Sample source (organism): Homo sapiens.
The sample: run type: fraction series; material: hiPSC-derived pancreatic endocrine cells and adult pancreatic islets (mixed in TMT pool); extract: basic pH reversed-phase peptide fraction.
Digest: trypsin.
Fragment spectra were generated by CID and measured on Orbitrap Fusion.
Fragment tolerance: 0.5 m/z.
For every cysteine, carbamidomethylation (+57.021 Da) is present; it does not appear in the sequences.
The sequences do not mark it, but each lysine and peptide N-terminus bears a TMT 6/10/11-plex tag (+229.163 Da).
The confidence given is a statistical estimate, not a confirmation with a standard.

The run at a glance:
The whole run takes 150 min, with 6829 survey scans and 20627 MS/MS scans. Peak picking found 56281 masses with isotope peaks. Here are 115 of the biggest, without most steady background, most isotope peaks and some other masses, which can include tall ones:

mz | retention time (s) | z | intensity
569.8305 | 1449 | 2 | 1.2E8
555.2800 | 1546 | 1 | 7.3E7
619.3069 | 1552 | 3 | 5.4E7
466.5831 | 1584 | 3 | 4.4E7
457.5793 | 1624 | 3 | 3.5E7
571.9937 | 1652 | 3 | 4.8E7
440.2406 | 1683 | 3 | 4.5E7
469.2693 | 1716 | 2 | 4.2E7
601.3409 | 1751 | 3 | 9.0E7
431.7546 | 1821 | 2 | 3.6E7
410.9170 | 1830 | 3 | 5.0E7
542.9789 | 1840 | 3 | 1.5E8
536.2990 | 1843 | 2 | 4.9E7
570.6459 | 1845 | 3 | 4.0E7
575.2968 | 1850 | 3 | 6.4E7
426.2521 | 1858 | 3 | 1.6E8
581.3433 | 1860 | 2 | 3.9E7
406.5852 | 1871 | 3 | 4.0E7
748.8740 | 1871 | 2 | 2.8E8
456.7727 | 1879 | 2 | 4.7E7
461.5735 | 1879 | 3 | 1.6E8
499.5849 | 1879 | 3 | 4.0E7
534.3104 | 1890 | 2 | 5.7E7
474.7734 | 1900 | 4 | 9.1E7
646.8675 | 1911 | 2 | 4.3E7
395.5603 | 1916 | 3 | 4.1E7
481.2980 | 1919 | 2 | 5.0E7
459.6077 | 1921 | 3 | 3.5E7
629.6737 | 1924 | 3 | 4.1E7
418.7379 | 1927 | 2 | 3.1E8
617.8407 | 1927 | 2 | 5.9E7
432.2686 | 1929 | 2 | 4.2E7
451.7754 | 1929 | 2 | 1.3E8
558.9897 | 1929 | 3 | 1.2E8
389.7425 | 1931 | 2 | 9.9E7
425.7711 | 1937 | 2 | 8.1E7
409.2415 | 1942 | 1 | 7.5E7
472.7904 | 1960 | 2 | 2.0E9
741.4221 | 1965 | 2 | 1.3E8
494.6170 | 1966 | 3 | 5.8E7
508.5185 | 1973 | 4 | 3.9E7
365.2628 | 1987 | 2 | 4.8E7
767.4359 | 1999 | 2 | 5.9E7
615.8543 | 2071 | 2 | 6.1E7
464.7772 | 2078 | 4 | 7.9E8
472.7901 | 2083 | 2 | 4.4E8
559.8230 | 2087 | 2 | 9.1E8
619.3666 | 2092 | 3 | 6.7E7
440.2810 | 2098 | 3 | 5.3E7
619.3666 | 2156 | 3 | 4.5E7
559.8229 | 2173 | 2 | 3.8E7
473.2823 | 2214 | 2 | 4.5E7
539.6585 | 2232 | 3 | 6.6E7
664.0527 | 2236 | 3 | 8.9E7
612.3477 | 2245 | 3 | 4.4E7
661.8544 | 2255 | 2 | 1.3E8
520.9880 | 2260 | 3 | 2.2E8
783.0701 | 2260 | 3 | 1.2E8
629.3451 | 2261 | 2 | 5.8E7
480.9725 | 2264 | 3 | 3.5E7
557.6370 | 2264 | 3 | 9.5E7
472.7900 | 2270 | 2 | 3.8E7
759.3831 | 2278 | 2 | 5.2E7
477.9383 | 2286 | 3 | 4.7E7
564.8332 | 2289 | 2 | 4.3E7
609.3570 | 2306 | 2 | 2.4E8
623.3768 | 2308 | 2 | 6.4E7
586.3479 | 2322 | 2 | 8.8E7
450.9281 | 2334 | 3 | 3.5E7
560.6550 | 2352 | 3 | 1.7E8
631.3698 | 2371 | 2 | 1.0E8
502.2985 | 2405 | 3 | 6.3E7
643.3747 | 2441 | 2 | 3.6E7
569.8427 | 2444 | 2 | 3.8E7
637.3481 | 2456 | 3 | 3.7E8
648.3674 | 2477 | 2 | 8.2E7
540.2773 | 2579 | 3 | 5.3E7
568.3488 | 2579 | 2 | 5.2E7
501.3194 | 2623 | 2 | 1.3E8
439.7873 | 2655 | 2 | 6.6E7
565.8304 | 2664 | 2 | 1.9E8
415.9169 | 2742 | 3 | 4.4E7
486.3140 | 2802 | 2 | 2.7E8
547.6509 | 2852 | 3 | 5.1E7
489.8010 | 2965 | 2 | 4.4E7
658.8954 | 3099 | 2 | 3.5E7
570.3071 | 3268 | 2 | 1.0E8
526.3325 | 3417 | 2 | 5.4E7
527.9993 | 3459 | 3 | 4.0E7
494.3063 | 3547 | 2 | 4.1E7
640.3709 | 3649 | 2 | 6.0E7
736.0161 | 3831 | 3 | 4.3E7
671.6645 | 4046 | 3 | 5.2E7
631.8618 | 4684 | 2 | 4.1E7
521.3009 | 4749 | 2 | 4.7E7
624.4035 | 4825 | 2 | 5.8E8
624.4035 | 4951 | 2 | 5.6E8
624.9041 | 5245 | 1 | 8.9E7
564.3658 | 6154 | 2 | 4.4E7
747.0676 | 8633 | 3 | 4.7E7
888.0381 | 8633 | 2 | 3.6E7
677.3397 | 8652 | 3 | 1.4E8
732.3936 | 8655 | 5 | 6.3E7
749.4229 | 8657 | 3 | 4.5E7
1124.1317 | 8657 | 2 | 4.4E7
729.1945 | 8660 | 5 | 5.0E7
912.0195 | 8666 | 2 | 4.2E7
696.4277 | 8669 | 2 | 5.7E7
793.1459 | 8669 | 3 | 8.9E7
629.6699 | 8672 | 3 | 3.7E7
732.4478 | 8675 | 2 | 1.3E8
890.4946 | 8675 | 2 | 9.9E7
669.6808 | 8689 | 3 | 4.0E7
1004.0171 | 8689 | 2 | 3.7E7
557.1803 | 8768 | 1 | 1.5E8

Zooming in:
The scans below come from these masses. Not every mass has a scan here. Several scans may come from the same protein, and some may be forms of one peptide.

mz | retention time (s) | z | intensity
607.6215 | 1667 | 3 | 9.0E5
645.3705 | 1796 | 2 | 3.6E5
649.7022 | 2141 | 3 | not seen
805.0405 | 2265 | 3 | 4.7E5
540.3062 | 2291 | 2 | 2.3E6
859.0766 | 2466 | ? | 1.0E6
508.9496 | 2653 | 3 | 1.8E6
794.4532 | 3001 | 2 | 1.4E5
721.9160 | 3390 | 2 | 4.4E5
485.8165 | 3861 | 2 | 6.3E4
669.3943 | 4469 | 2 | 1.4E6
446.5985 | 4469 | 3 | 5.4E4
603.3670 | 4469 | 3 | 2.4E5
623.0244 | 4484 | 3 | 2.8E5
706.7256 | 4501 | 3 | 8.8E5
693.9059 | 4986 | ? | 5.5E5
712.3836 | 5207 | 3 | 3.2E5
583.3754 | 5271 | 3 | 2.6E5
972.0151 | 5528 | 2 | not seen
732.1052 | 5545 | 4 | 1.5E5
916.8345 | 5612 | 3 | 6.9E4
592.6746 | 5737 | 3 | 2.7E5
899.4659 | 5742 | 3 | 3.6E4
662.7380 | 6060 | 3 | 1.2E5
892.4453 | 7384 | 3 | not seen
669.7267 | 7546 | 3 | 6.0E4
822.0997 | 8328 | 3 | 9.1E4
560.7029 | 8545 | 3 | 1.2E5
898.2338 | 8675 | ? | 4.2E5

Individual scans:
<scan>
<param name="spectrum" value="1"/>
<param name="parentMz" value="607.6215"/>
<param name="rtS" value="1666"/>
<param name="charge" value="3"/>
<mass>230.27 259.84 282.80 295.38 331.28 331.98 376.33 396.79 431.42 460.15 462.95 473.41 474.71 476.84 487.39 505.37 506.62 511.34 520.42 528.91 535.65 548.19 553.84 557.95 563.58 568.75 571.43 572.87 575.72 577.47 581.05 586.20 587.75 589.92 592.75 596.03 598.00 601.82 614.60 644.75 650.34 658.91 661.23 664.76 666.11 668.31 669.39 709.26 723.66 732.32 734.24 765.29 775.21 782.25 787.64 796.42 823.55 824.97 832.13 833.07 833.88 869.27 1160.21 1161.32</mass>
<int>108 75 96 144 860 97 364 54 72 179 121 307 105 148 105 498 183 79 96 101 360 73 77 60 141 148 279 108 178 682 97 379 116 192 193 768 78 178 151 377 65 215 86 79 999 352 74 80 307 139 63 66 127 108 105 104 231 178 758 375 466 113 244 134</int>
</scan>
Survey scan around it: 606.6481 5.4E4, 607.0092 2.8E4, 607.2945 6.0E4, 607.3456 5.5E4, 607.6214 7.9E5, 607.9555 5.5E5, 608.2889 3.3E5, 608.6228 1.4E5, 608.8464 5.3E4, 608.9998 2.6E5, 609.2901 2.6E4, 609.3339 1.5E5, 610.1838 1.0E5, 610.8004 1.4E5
Labelled peaks:
331.28 b3++
376.33 y1
396.79 b4++
476.84 b5++
487.39 y2-H2O
505.37 y2
511.34 b6-H2O++
520.42 b6++
577.47 b7++
581.05 y7++
601.82 precursor-H2O+++
658.91 b8++
661.23 b3
668.31 y3
669.39 y3 M+1
709.26 y9-H2O++
723.66 b9++
765.29 y4-NH3
782.25 y4
869.27 y5
Matches:
1) RCDMCSNYEK, probability 0.99
Source protein: Rab GTPase-binding effector protein 1 (RABEP1, Q15276)

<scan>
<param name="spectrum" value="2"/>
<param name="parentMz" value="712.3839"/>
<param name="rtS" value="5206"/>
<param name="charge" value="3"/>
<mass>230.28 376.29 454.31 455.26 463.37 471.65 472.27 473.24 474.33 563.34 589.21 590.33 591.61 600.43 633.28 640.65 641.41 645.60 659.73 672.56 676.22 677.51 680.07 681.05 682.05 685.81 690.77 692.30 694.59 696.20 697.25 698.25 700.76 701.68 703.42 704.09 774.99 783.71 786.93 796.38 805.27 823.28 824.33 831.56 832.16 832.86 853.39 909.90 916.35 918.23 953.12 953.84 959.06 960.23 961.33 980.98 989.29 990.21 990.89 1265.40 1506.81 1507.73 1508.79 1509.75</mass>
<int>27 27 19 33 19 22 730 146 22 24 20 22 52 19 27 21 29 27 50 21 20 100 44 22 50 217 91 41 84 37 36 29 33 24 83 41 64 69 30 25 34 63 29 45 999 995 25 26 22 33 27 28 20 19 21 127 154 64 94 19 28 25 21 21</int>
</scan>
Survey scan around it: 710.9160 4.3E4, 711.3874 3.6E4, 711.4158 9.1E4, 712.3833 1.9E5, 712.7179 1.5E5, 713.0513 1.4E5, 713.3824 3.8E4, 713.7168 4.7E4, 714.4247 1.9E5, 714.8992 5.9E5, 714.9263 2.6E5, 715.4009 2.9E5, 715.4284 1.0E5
Labelled peaks:
455.26 y4-NH3
472.27 y4
473.24 y4 M+1
590.33 b3
677.51 b4
774.99 b9++
805.27 b5
832.16 b10++
853.39 y12++
909.90 y13++
980.98 b13++
Matches:
1) SLCSQLLCKDPAER, probability 0.99
Source protein: G protein-coupled receptor kinase 6 (GRK6, P43250)

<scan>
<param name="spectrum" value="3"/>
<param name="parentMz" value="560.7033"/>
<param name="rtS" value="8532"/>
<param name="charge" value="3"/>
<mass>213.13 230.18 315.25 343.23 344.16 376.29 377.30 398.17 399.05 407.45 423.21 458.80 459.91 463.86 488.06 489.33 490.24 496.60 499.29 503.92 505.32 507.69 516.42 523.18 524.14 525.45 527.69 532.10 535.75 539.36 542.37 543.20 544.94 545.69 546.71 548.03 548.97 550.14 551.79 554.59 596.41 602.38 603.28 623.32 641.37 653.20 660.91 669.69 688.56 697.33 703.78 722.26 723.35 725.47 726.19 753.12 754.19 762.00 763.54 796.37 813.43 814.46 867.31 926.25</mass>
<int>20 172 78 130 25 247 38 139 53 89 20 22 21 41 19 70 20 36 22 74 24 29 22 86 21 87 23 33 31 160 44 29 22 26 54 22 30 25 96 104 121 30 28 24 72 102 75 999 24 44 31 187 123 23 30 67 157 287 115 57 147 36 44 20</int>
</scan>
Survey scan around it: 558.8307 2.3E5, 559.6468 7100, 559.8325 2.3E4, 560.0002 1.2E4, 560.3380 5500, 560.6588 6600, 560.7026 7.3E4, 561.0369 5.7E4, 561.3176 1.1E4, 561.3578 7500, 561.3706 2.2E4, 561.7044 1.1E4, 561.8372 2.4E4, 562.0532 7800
Labelled peaks:
315.25 a1
343.23 b1
376.29 y8+++
407.45 y5++
463.86 y6++
623.32 b4-H2O
641.37 b4
669.69 y10++
813.43 y5
814.46 y5 M+1
Matches:
1) IPNSIIPALKR, probability 0.99
Source protein: Lysophospholipid acyltransferase 5 (LPCAT3, Q6P1A2)

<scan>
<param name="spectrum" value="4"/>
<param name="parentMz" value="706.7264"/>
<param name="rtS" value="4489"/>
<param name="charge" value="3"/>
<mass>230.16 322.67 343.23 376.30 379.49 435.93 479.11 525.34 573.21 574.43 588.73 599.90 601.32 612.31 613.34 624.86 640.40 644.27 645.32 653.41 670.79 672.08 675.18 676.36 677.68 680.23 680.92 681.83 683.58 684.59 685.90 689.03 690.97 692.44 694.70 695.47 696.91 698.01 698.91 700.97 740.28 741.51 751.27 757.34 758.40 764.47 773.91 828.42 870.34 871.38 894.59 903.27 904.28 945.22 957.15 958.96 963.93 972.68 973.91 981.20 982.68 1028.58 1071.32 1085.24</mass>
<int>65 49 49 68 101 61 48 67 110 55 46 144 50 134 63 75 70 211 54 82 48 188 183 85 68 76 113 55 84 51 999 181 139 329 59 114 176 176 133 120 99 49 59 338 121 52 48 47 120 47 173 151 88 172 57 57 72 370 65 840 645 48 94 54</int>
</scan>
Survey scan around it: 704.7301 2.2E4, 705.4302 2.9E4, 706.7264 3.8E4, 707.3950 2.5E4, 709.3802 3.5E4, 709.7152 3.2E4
Labelled peaks:
573.21 b3
599.90 b9++
612.31 y5-NH3
613.34 y5-NH3 M+1
624.86 y10++
644.27 b4
645.32 b4 M+1
700.97 precursor-H2O+++
740.28 b5-NH3 or y6-NH3
757.34 y6 or b5
870.34 b6
871.38 b6 M+1
894.59 y15++ or b14++
903.27 y7-NH3
904.28 y7-NH3 M+1
972.68 b15++
Matches:
1) TNQAILSQLYQSPNRR, probability 0.99
Source protein: ELAV-like protein 2 (ELAVL2, Q12926)

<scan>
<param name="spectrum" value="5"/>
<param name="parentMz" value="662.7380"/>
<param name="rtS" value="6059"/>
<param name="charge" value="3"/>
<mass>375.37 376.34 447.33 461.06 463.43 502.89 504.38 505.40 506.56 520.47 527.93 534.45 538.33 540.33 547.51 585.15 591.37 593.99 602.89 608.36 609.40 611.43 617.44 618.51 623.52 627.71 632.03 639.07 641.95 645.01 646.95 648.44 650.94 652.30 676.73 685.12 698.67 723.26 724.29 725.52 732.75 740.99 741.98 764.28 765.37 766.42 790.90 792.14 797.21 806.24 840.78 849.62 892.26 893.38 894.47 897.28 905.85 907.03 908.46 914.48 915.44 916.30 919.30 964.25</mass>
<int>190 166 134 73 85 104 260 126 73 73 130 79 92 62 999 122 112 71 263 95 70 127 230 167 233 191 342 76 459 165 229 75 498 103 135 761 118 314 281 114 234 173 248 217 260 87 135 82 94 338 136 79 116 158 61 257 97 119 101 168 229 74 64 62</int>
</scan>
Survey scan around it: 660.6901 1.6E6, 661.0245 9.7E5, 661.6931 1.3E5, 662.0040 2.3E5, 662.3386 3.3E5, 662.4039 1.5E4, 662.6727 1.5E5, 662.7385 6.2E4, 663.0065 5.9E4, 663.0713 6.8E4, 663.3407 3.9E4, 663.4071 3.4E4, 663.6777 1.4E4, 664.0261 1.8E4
Labelled peaks:
463.43 y2
585.15 b6++
591.37 y3
641.95 b7++
698.67 b8++
806.24 b10++
Matches:
1) GKLYFTNLQSK, probability 0.90
Source protein: Mechanosensitive cation channel TMEM63B (TMEM63B, Q5T3F8)

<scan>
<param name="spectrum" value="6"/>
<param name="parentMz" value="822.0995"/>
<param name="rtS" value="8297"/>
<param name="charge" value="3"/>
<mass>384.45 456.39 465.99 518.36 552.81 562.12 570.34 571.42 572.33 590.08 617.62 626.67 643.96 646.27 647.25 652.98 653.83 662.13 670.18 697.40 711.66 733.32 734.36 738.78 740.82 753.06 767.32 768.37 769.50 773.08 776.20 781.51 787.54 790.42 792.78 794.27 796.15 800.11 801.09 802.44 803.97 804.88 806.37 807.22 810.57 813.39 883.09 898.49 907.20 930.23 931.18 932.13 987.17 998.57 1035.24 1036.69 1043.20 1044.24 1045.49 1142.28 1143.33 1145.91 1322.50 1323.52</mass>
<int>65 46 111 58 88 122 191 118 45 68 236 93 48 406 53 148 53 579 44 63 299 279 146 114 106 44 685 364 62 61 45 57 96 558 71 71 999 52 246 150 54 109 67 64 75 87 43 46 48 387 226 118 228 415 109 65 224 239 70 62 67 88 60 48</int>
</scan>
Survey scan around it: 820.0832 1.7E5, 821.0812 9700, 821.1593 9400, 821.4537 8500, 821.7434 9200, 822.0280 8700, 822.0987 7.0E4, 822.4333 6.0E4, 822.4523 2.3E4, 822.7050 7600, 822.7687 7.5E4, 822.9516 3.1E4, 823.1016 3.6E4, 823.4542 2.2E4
Labelled peaks:
465.99 y7++
570.34 b3
652.98 b10-H2O++
662.13 b10++
711.66 b11++
733.32 b4
734.36 b4 M+1
767.32 y6
768.37 y6 M+1
802.44 b5-H2O
930.23 y7
931.18 y7 M+1
1035.24 b7
1145.91 b18++
1322.50 b10
1323.52 b10 M+1
Matches:
1) NLLYSSQSEAVLYPVCHVR, probability 0.99
Source protein: Phosphatidylinositol-3,5-bisphosphate 3-phosphatase MTMR3 (MTMR3, Q13615)

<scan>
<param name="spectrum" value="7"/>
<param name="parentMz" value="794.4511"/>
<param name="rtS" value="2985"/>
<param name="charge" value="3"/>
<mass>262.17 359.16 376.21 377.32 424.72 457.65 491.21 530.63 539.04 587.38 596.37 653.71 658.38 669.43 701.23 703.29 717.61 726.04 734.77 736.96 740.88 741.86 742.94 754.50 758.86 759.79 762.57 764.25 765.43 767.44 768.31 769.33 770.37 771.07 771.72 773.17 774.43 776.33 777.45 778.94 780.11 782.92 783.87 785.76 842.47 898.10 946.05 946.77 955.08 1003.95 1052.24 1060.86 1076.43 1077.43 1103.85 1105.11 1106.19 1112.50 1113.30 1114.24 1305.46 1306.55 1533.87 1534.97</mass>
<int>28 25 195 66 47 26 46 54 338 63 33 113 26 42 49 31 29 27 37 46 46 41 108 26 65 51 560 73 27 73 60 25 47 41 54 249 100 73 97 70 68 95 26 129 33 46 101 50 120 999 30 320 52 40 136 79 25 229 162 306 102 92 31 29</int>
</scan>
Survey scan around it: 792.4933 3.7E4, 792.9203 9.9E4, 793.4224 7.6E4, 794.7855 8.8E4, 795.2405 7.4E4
Labelled peaks:
262.17 y2
359.16 y3-NH3
376.21 y3
377.32 y3 M+1
424.72 y5++
491.21 y4
539.04 y7++
653.71 b9++
658.38 b2
734.77 y11++
754.50 b3-NH3
767.44 b11++
770.37 y12++
771.72 b3
842.47 b4
898.10 y15++
946.05 b12++
1003.95 b13++
1060.86 b14++
1076.43 y7
1077.43 y7 M+1
1103.85 b15++
1305.46 b9
1306.55 b9 M+1
1533.87 b11
1534.97 b11 M+1
Matches:
1) KALAAGGYDVEKN[Deamidated]NSR, probability 0.90
2) KALAAGGYDVEKNN[Deamidated]SR, probability 0.05
The doubt is over which residue is modified.
Source protein: Histone H1.5 (H1-5, P16401)

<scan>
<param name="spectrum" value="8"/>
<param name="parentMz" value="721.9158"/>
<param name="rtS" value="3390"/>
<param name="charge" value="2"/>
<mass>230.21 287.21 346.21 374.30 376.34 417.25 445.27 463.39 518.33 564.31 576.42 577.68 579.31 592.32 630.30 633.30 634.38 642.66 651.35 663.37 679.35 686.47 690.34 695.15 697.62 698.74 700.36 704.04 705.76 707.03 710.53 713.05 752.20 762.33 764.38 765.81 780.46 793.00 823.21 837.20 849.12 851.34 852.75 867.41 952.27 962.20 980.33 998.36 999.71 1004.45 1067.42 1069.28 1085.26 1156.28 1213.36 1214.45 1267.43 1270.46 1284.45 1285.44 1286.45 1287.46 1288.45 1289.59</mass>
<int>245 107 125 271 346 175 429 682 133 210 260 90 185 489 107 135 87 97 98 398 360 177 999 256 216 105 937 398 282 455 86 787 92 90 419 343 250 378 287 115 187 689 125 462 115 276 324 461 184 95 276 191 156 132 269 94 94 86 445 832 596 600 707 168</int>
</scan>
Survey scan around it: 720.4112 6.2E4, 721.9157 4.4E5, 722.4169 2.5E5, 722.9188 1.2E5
Labelled peaks:
287.21 b1
346.21 a2
374.30 b2
376.34 y1
417.25 a3
445.27 b3
463.39 y2
564.31 a4
576.42 y3
592.32 b4
663.37 y4
679.35 b5
713.05 precursor-H2O++
762.33 b6-H2O
764.38 y5
780.46 b6
851.34 y6
867.41 b7
980.33 b8
998.36 y7
1067.42 b9
Matches:
1) GSAFSTSISK, probability 0.99
Source protein: Phenylalanine--tRNA ligase alpha subunit (FARSA, Q9Y285)

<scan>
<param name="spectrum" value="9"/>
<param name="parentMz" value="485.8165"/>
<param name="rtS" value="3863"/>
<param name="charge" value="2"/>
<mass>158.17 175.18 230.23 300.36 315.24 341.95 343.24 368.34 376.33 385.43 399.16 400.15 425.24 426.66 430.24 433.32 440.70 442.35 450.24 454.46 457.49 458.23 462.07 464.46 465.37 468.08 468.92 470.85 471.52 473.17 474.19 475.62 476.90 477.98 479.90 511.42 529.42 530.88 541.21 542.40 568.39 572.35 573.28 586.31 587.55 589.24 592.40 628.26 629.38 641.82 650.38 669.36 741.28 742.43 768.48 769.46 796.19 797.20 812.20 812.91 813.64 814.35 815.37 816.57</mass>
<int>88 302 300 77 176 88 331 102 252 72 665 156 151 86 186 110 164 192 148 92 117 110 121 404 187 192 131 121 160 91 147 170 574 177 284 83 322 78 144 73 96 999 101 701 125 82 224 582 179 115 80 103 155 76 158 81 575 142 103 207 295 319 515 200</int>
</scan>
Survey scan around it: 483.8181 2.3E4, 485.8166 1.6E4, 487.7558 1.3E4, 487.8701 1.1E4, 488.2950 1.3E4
Labelled peaks:
175.18 y1
315.24 a1
343.24 b1
385.43 y3
425.24 y4-NH3
430.24 b2
442.35 y4
476.90 precursor-H2O++
511.42 b3-H2O
529.42 b3
541.21 y5
568.39 b4-H2O
586.31 b4
628.26 y6
629.38 y6 M+1
Matches:
1) LSVGPLR, probability 0.85
2) ISVGPIR, probability 0.10
The sequence fits with Ile and with Leu.
Source protein: Contactin-associated protein-like 2 (CNTNAP2, Q9UHC6) (or a close relative)

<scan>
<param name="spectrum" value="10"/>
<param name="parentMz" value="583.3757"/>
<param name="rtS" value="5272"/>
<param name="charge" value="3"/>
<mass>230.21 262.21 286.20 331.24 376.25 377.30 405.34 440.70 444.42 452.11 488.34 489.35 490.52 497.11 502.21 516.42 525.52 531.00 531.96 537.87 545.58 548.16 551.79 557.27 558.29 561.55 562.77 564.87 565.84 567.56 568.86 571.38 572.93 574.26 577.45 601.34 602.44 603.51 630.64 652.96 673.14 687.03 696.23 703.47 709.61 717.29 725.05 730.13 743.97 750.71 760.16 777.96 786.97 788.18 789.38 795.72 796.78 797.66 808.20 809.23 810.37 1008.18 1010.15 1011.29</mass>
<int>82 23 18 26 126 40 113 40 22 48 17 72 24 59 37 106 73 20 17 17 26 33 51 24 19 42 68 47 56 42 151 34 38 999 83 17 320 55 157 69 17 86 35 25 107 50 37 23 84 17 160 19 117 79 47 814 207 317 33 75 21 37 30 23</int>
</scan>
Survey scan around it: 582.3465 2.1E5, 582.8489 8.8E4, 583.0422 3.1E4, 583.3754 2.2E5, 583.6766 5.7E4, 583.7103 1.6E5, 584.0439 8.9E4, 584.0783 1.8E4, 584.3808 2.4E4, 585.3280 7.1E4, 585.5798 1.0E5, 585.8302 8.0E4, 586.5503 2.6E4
Labelled peaks:
331.24 b1
376.25 y1
377.30 y1 M+1
444.42 b2
489.35 y2
490.52 y2 M+1
516.42 b5++
574.26 b6++
577.45 precursor-H2O+++
602.44 y3
603.51 y3 M+1
630.64 b7++
652.96 y7++
687.03 b8++
709.61 y8++
Matches:
1) TLTKEDIIK, probability 0.99
Source protein: Insulin-degrading enzyme (IDE, P14735)

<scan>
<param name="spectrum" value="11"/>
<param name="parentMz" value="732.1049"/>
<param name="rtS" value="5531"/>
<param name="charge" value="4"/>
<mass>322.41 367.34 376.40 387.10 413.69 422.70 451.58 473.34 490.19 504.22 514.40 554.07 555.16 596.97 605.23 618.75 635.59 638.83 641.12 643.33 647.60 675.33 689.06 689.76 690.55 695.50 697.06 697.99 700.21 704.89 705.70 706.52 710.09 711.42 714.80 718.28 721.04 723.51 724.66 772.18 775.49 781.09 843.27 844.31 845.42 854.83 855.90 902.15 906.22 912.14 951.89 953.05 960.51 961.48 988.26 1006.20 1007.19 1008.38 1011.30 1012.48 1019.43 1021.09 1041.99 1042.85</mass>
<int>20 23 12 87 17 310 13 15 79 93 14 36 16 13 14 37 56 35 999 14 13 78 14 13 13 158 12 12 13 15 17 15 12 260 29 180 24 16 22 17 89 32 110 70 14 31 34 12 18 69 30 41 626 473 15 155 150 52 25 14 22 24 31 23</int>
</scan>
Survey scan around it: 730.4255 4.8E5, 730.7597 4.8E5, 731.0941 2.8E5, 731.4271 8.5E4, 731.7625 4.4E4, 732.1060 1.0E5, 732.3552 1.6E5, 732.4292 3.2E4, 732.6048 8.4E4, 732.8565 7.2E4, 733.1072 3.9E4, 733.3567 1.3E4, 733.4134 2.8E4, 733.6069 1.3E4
Labelled peaks:
322.41 b3++
367.34 b1
387.10 b4++
422.70 b5++
504.22 b6++
641.12 y16+++
695.50 y17+++
724.66 y12++
843.27 b5
844.31 b5 M+1
854.83 y14++
960.51 y16++
1006.20 b6
1041.99 y17++
Matches:
1) HFEEAYPNCTVLEARPCYNVAR, probability 0.99
Source protein: Mechanosensitive cation channel TMEM63B (TMEM63B, Q5T3F8)

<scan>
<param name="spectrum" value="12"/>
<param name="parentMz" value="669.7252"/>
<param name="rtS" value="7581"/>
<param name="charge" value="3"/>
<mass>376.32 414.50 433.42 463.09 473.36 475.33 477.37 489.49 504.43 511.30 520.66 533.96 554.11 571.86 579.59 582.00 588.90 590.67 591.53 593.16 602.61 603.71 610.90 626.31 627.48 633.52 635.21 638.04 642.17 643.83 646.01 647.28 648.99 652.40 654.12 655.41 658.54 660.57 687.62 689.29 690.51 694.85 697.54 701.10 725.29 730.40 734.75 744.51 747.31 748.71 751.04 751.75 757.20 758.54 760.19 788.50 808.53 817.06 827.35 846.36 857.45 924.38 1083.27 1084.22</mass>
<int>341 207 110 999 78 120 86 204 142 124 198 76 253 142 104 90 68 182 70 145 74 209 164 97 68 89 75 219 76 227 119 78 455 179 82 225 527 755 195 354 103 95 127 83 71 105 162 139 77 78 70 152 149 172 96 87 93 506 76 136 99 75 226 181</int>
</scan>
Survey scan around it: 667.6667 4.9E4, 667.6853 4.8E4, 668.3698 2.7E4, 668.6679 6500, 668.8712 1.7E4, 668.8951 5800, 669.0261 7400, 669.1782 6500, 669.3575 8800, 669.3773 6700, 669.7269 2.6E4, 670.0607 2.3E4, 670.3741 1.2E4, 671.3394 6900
Labelled peaks:
376.32 y1
414.50 y6++
433.42 y2
463.09 y7++
520.66 y8++ or y3
582.00 b9-H2O++
633.52 y4
652.40 b4-NH3
730.40 y5
744.51 b12++
Matches:
1) LLNVNANDPPPISGK, probability 0.98
Source protein: TBC1 domain family member 20 (TBC1D20, Q96BZ9)

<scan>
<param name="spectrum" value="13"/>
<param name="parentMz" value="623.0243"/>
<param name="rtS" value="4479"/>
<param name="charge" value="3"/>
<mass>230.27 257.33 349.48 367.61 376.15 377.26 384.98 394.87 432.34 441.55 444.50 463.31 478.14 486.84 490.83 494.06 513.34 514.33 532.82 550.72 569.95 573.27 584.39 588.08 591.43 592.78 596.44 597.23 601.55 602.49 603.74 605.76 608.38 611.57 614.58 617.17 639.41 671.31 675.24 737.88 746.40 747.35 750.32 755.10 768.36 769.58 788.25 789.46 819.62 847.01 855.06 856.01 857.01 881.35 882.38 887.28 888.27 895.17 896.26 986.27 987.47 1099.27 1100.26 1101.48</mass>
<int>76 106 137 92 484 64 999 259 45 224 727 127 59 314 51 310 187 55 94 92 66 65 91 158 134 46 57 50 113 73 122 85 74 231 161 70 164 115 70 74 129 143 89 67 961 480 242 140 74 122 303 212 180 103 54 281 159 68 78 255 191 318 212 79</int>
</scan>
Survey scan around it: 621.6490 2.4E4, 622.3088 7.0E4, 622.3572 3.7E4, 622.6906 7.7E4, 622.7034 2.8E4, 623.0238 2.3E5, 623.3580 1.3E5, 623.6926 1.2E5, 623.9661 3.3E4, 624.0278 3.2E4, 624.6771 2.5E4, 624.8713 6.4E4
Labelled peaks:
257.33 y2++
376.15 y1
377.26 y1 M+1
384.98 y5++
432.34 y6-H2O++
441.55 y6++
444.50 b6++
490.83 y7++
494.06 b7++
513.34 y2
514.33 y2 M+1
550.72 b8++
617.17 precursor-H2O+++
671.31 y4
675.24 b4
746.40 b12++
750.32 y5-H2O
768.36 y5
788.25 b5
881.35 y6
882.38 y6 M+1
887.28 b6
888.27 b6 M+1
986.27 b7
987.47 b7 M+1
1099.27 b8
1100.26 b8 M+1
Matches:
1) NNGCLVVLPGTHK, probability 0.99
Source protein: Phytanoyl-CoA dioxygenase, peroxisomal (PHYH, O14832)

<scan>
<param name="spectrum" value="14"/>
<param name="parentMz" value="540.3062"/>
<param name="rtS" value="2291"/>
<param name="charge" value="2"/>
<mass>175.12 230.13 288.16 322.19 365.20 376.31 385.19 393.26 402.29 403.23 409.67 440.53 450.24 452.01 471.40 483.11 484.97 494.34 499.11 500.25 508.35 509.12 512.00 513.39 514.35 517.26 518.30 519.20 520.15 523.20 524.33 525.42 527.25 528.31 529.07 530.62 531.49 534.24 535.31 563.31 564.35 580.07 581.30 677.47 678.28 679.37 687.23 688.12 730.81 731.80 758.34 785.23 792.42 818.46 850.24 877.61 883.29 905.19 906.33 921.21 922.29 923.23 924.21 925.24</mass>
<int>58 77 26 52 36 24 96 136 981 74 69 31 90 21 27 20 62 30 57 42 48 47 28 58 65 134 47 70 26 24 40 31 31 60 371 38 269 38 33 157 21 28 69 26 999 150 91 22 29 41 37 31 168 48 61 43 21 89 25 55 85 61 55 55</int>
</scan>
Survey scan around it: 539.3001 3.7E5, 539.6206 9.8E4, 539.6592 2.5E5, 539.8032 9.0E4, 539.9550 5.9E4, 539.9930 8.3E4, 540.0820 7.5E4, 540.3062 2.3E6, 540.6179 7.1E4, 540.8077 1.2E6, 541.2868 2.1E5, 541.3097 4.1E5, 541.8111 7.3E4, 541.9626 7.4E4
Labelled peaks:
175.12 y1
288.16 y2
365.20 a1
385.19 y3-NH3
393.26 b1
402.29 y3
403.23 y3 M+1
450.24 b2
517.26 y4
518.30 y4 M+1
531.49 precursor-H2O++
563.31 b3
564.35 b3 M+1
678.28 b4
679.37 b4 M+1
687.23 y6
688.12 y6 M+1
792.42 b5
Matches:
1) YGIN[Deamidated]NIR, probability 0.99
Source protein: Phenylalanine--tRNA ligase alpha subunit (FARSA, Q9Y285)

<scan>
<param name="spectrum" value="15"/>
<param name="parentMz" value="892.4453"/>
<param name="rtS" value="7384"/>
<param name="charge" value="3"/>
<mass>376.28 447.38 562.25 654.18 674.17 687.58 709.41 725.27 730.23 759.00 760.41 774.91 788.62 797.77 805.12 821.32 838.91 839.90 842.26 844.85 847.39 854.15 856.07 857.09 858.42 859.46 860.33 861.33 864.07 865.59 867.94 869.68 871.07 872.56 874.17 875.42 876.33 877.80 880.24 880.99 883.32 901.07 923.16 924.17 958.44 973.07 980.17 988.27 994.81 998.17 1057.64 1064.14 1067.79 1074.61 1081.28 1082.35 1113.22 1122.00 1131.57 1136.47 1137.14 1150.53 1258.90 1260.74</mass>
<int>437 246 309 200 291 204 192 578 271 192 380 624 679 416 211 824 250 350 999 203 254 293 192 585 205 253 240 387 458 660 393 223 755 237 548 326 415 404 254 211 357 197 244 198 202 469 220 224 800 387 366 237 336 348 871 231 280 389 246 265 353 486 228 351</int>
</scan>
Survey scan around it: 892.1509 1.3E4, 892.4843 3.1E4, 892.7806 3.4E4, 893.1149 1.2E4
Labelled peaks:
376.28 y1
447.38 y2
562.25 y3
654.18 b10++
709.41 b11-H2O++
725.27 y4
760.41 b5
774.91 b12++
797.77 y12++
839.90 b13++
854.15 y5
867.94 b14++
958.44 y15++
1057.64 b17++
1150.53 b19++
Matches:
1) VGTCLYASPEQLEGSEYDAK, probability 0.99
Source protein: Eukaryotic translation initiation factor 2-alpha kinase 1 (EIF2AK1, Q9BQI3)

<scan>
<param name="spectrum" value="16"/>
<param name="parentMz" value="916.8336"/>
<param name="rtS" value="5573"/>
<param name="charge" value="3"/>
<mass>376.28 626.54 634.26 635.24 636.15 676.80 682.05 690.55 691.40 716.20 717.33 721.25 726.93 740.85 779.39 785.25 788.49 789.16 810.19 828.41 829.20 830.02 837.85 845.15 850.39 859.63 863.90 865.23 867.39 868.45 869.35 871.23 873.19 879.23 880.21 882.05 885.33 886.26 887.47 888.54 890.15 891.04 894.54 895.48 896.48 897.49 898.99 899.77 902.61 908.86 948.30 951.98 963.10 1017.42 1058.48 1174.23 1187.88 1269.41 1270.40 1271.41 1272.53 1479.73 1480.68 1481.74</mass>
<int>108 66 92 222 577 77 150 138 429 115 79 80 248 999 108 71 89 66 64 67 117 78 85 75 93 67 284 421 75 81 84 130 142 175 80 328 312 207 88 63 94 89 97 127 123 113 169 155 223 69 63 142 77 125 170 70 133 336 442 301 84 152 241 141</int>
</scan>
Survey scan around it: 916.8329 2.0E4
Labelled peaks:
376.28 y1
626.54 y9-H2O++
634.26 b4
635.24 y9++
682.05 b9-H2O++
721.25 y4
740.85 b10++
789.16 b11++
828.41 b12-H2O++
837.85 b12++
885.33 b13-H2O++ or b13-NH3++
1058.48 y15++ or y7-NH3
1479.73 b10
Matches:
1) SDSDKSSSQVPPILQETDK, probability 0.98
Source protein: Protein LYRIC (MTDH, Q86UE4)

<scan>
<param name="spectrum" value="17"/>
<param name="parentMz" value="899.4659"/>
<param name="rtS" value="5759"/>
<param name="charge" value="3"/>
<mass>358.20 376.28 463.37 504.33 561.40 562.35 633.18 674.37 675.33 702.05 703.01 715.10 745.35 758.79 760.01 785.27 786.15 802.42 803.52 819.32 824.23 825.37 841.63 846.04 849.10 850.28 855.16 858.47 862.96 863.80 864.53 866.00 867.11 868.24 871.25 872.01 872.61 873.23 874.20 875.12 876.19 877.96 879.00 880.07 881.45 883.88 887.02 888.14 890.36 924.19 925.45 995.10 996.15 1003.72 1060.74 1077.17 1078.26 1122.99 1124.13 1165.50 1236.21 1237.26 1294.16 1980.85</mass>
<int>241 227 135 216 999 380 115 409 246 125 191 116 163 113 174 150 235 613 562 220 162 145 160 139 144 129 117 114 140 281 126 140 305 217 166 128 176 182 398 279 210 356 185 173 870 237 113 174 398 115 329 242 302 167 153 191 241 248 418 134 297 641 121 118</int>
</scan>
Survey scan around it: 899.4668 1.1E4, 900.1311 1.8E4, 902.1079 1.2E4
Labelled peaks:
358.20 b4++ or y1-H2O
376.28 y1
463.37 y2
819.32 y5
866.00 b14-H2O++
925.45 y15-H2O++
995.10 b16-H2O++
Matches:
1) TIRDNFGGGNTAWEEENLSK, probability 0.90
Source protein: Protein disulfide isomerase CRELD1 (CRELD1, Q96HD1)

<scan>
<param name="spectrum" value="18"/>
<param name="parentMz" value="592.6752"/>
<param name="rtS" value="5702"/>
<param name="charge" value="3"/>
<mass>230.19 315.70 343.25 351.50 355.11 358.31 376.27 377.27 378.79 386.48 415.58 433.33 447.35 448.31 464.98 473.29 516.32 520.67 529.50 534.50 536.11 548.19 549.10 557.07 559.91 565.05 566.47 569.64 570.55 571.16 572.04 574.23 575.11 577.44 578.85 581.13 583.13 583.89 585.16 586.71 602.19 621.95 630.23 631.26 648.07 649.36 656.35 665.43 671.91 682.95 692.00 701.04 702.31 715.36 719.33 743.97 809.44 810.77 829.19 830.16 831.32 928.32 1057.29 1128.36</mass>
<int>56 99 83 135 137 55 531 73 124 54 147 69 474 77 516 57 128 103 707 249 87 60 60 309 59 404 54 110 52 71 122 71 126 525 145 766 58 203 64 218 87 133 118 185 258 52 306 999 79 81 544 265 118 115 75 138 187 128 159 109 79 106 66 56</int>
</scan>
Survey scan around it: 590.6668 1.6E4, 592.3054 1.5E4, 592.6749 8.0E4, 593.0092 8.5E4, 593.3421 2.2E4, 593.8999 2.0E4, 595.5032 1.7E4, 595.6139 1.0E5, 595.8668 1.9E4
Labelled peaks:
376.27 y1
377.27 y1 M+1
447.35 y2
448.31 y2 M+1
464.98 b6++
516.32 y3-H2O
529.50 b7++
534.50 y3
565.05 b8++
574.23 a3
578.85 y9-H2O++
586.71 precursor-H2O+++
602.19 b3
621.95 b9++
631.26 y4-NH3
656.35 b10-H2O++
665.43 b10++
692.00 b11-H2O++
701.04 b11++ or y11-H2O++
702.31 y5-NH3
715.36 b4
719.33 y5
Matches:
1) QMLLNVEANSAK, probability 0.99
Source protein: Fibronectin type III and SPRY domain-containing protein 1 (FSD1, Q9BTV5)

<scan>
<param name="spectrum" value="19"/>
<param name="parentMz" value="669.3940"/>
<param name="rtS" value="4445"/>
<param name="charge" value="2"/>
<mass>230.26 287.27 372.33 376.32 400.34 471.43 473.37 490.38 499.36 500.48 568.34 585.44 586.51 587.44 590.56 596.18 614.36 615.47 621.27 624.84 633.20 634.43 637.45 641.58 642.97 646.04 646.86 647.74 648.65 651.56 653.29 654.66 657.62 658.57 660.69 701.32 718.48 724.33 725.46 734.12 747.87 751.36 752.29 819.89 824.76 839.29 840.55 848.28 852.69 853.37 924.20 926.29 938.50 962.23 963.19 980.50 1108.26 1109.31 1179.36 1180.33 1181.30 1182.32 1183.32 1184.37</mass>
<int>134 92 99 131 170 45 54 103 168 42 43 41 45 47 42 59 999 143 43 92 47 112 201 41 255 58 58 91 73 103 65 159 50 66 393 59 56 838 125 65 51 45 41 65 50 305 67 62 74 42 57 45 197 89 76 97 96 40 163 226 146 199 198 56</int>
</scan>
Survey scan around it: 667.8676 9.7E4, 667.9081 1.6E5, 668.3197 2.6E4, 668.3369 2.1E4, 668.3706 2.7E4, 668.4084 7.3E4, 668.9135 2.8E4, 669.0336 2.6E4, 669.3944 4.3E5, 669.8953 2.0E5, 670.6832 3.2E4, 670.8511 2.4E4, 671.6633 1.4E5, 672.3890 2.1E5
Labelled peaks:
287.27 b1
372.33 a2
376.32 y1
400.34 b2
471.43 a3
473.37 y2-NH3
490.38 y2
499.36 b3
500.48 b3 M+1
614.36 b4
615.47 b4 M+1
637.45 y3
660.69 precursor-H2O++
701.32 b5
724.33 y4
725.46 y4 M+1
839.29 y5
938.50 y6
Matches:
1) GLVDSFNK, probability 0.99
Source protein: Protein disulfide isomerase CRELD1 (CRELD1, Q96HD1)

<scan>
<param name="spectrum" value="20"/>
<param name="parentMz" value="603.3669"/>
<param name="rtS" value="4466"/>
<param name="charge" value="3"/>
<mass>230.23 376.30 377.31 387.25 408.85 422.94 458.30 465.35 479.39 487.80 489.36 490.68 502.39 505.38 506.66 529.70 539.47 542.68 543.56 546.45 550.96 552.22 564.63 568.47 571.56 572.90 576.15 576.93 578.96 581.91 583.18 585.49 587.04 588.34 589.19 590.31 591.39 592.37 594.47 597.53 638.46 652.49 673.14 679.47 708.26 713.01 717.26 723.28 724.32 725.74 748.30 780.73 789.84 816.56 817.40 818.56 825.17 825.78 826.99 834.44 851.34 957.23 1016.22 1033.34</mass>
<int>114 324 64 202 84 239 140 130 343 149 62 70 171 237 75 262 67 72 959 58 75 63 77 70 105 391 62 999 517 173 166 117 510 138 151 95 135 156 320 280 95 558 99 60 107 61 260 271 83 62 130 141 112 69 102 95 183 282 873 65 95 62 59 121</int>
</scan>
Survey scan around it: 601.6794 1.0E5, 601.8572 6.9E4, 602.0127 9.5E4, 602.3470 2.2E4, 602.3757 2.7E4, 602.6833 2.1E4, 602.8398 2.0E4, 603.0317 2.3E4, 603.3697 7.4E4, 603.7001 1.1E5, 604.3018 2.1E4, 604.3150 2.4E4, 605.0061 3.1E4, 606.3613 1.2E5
Labelled peaks:
376.30 y1
377.31 y1 M+1
387.25 b3++
422.94 b4++
479.39 b5++
505.38 y2
543.56 b6++
578.96 b7++
583.18 y8++
597.53 precursor-H2O+++
652.49 y3 or b8++
717.26 b9++
723.28 y4
724.32 y4 M+1
816.56 a4
834.44 y5-NH3
851.34 y5
Matches:
1) KGEALQAFEK, probability 0.99
Source protein: Microtubule-associated protein 9 (MAP9, Q49MG5)

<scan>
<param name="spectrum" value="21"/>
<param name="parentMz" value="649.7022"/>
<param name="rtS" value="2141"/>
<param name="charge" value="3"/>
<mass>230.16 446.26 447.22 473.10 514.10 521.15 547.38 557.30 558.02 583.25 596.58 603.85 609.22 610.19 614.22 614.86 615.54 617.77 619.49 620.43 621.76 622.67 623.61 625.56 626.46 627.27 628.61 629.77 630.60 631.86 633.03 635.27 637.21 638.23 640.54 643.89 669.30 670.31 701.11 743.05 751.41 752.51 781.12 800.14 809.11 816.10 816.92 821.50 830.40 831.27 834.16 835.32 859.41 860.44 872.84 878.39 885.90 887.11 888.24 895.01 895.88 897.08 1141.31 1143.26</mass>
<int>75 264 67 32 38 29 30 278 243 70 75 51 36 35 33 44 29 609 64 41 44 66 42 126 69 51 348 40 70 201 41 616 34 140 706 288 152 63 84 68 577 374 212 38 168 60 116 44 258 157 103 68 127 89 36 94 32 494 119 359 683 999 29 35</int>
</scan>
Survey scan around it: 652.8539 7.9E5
Labelled peaks:
446.26 b2
447.22 b2 M+1
514.10 y7++
547.38 b3
557.30 y8++
643.89 precursor-H2O+++
669.30 y6
670.31 y6 M+1
701.11 y11++
751.41 y12++
781.12 b11++
809.11 y13++
830.40 b12++
834.16 b6
835.32 b6 M+1
878.39 b13-H2O++ or b13-NH3++
887.11 b13++
Matches:
1) TDTGTESKPQGVIR, probability 0.99
Source protein: Ankyrin-2 (ANK2, Q01484)

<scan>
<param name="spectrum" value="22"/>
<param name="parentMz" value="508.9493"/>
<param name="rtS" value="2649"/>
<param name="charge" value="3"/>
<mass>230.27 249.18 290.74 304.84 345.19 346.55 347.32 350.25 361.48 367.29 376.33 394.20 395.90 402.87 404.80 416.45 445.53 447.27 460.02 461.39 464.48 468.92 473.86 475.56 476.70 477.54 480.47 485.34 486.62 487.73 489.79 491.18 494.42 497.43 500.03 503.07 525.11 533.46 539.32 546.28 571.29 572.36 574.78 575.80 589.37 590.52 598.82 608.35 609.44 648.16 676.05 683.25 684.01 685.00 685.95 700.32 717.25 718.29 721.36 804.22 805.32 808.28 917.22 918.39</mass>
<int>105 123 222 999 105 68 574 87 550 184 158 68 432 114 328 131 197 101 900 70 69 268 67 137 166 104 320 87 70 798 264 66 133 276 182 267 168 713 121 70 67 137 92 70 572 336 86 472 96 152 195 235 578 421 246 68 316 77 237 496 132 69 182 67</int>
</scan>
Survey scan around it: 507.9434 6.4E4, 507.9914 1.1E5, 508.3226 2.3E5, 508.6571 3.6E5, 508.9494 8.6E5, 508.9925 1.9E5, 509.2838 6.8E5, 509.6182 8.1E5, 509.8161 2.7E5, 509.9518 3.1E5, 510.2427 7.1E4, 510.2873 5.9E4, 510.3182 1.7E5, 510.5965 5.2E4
Labelled peaks:
304.84 b3++
347.32 y3
361.48 b4++
367.29 b1
395.90 b5-H2O++
402.87 y7++
404.80 b5++
460.02 y4
468.92 b6++
480.47 b2
503.07 precursor-H2O+++
533.46 b7++
589.37 y5
608.35 b3
609.44 b3 M+1
676.05 b10++
700.32 y6-NH3
717.25 y6
718.29 y6 M+1
721.36 b4
804.22 y7
805.32 y7 M+1
808.28 b5
917.22 y8
918.39 y8 M+1
Matches:
1) HLQISQEIGDR, probability 0.99
Source protein: G-protein-signaling modulator 1 (GPSM1, Q86YR5)

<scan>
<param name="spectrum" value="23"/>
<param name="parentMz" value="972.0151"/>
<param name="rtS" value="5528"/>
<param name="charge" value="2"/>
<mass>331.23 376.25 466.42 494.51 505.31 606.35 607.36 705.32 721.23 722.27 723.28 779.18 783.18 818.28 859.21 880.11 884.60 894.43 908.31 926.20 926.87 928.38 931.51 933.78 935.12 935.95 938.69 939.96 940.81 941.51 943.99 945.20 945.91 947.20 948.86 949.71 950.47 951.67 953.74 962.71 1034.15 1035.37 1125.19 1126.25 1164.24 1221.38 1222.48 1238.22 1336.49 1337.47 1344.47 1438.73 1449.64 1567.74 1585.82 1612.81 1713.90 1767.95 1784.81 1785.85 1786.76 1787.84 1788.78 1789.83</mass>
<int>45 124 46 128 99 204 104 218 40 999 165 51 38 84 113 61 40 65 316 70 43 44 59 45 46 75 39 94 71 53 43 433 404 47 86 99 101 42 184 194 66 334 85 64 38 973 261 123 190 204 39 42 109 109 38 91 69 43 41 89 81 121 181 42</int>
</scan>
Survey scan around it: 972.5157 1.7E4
Labelled peaks:
331.23 b1
376.25 y1
505.31 y2
606.35 y3
705.32 y4
722.27 b4
723.28 b4 M+1
779.18 b5
818.28 y5
908.31 b6
947.20 b7-H2O
962.71 precursor-H2O++
1035.37 y7
1125.19 b8
1126.25 b8 M+1
1221.38 y9
1222.48 y9 M+1
1336.49 y10
1337.47 b10
1438.73 b11
1449.64 y11
1567.74 b12
1612.81 y12
Matches:
1) TYLDGEGCIVTEK, probability 0.99
Source protein: DNA polymerase delta subunit 3 (POLD3, Q15054)

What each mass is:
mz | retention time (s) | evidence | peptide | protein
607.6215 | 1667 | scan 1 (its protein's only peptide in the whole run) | RCDMCSNYEK | RABEP1 (rests on one peptide)
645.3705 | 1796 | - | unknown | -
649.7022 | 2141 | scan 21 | TDTGTESKPQGVIR | ANK2
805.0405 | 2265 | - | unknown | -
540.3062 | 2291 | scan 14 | YGIN[Deamidated]NIR | FARSA
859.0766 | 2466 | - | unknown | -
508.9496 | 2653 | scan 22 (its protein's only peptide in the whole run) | HLQISQEIGDR | GPSM1 (rests on one peptide)
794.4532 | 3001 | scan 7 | KALAAGGYDVEKN[Deamidated]NSR (site uncertain) | H1-5
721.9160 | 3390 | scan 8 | GSAFSTSISK | FARSA
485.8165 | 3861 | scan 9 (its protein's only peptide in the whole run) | LSVGPLR | CNTNAP2 (or a close relative) (rests on one peptide)
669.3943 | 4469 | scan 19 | GLVDSFNK | CRELD1
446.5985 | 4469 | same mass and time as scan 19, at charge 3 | GLVDSFNK | CRELD1
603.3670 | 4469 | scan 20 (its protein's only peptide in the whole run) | KGEALQAFEK | MAP9 (rests on one peptide)
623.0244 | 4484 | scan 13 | NNGCLVVLPGTHK | PHYH
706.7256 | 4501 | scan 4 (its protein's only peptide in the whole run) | TNQAILSQLYQSPNRR | ELAVL2 (rests on one peptide)
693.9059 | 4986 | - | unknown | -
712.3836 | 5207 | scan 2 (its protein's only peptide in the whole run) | SLCSQLLCKDPAER | GRK6 (rests on one peptide)
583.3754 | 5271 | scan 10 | TLTKEDIIK | IDE
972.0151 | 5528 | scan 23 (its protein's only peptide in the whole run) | TYLDGEGCIVTEK | POLD3 (rests on one peptide)
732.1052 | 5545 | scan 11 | HFEEAYPNCTVLEARPCYNVAR | TMEM63B
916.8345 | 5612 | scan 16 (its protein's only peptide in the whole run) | SDSDKSSSQVPPILQETDK | MTDH (rests on one peptide)
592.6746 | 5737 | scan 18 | QMLLNVEANSAK | FSD1
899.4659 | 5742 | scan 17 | TIRDNFGGGNTAWEEENLSK | CRELD1
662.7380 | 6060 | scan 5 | GKLYFTNLQSK | TMEM63B
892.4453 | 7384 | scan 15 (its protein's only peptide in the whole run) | VGTCLYASPEQLEGSEYDAK | EIF2AK1 (rests on one peptide)
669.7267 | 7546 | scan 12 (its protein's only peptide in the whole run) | LLNVNANDPPPISGK | TBC1D20 (rests on one peptide)
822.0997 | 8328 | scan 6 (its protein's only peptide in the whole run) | NLLYSSQSEAVLYPVCHVR | MTMR3 (rests on one peptide)
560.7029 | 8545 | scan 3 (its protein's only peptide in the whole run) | IPNSIIPALKR | LPCAT3 (rests on one peptide)
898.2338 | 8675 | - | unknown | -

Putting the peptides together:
- Scans 5 and 11: 2 peptides of Mechanosensitive cation channel TMEM63B (TMEM63B, Q5T3F8). These scans cover residues 259-280 and 294-304 of its 832 residues.
- Scans 8 and 14: 2 peptides of Phenylalanine--tRNA ligase alpha subunit (FARSA, Q9Y285). These scans cover residues 178-187 and 469-475 of its 508 residues.
- Scans 17 and 19: 2 peptides of Protein disulfide isomerase CRELD1 (CRELD1, Q96HD1). These scans cover residues 51-58 and 63-82 of its 420 residues.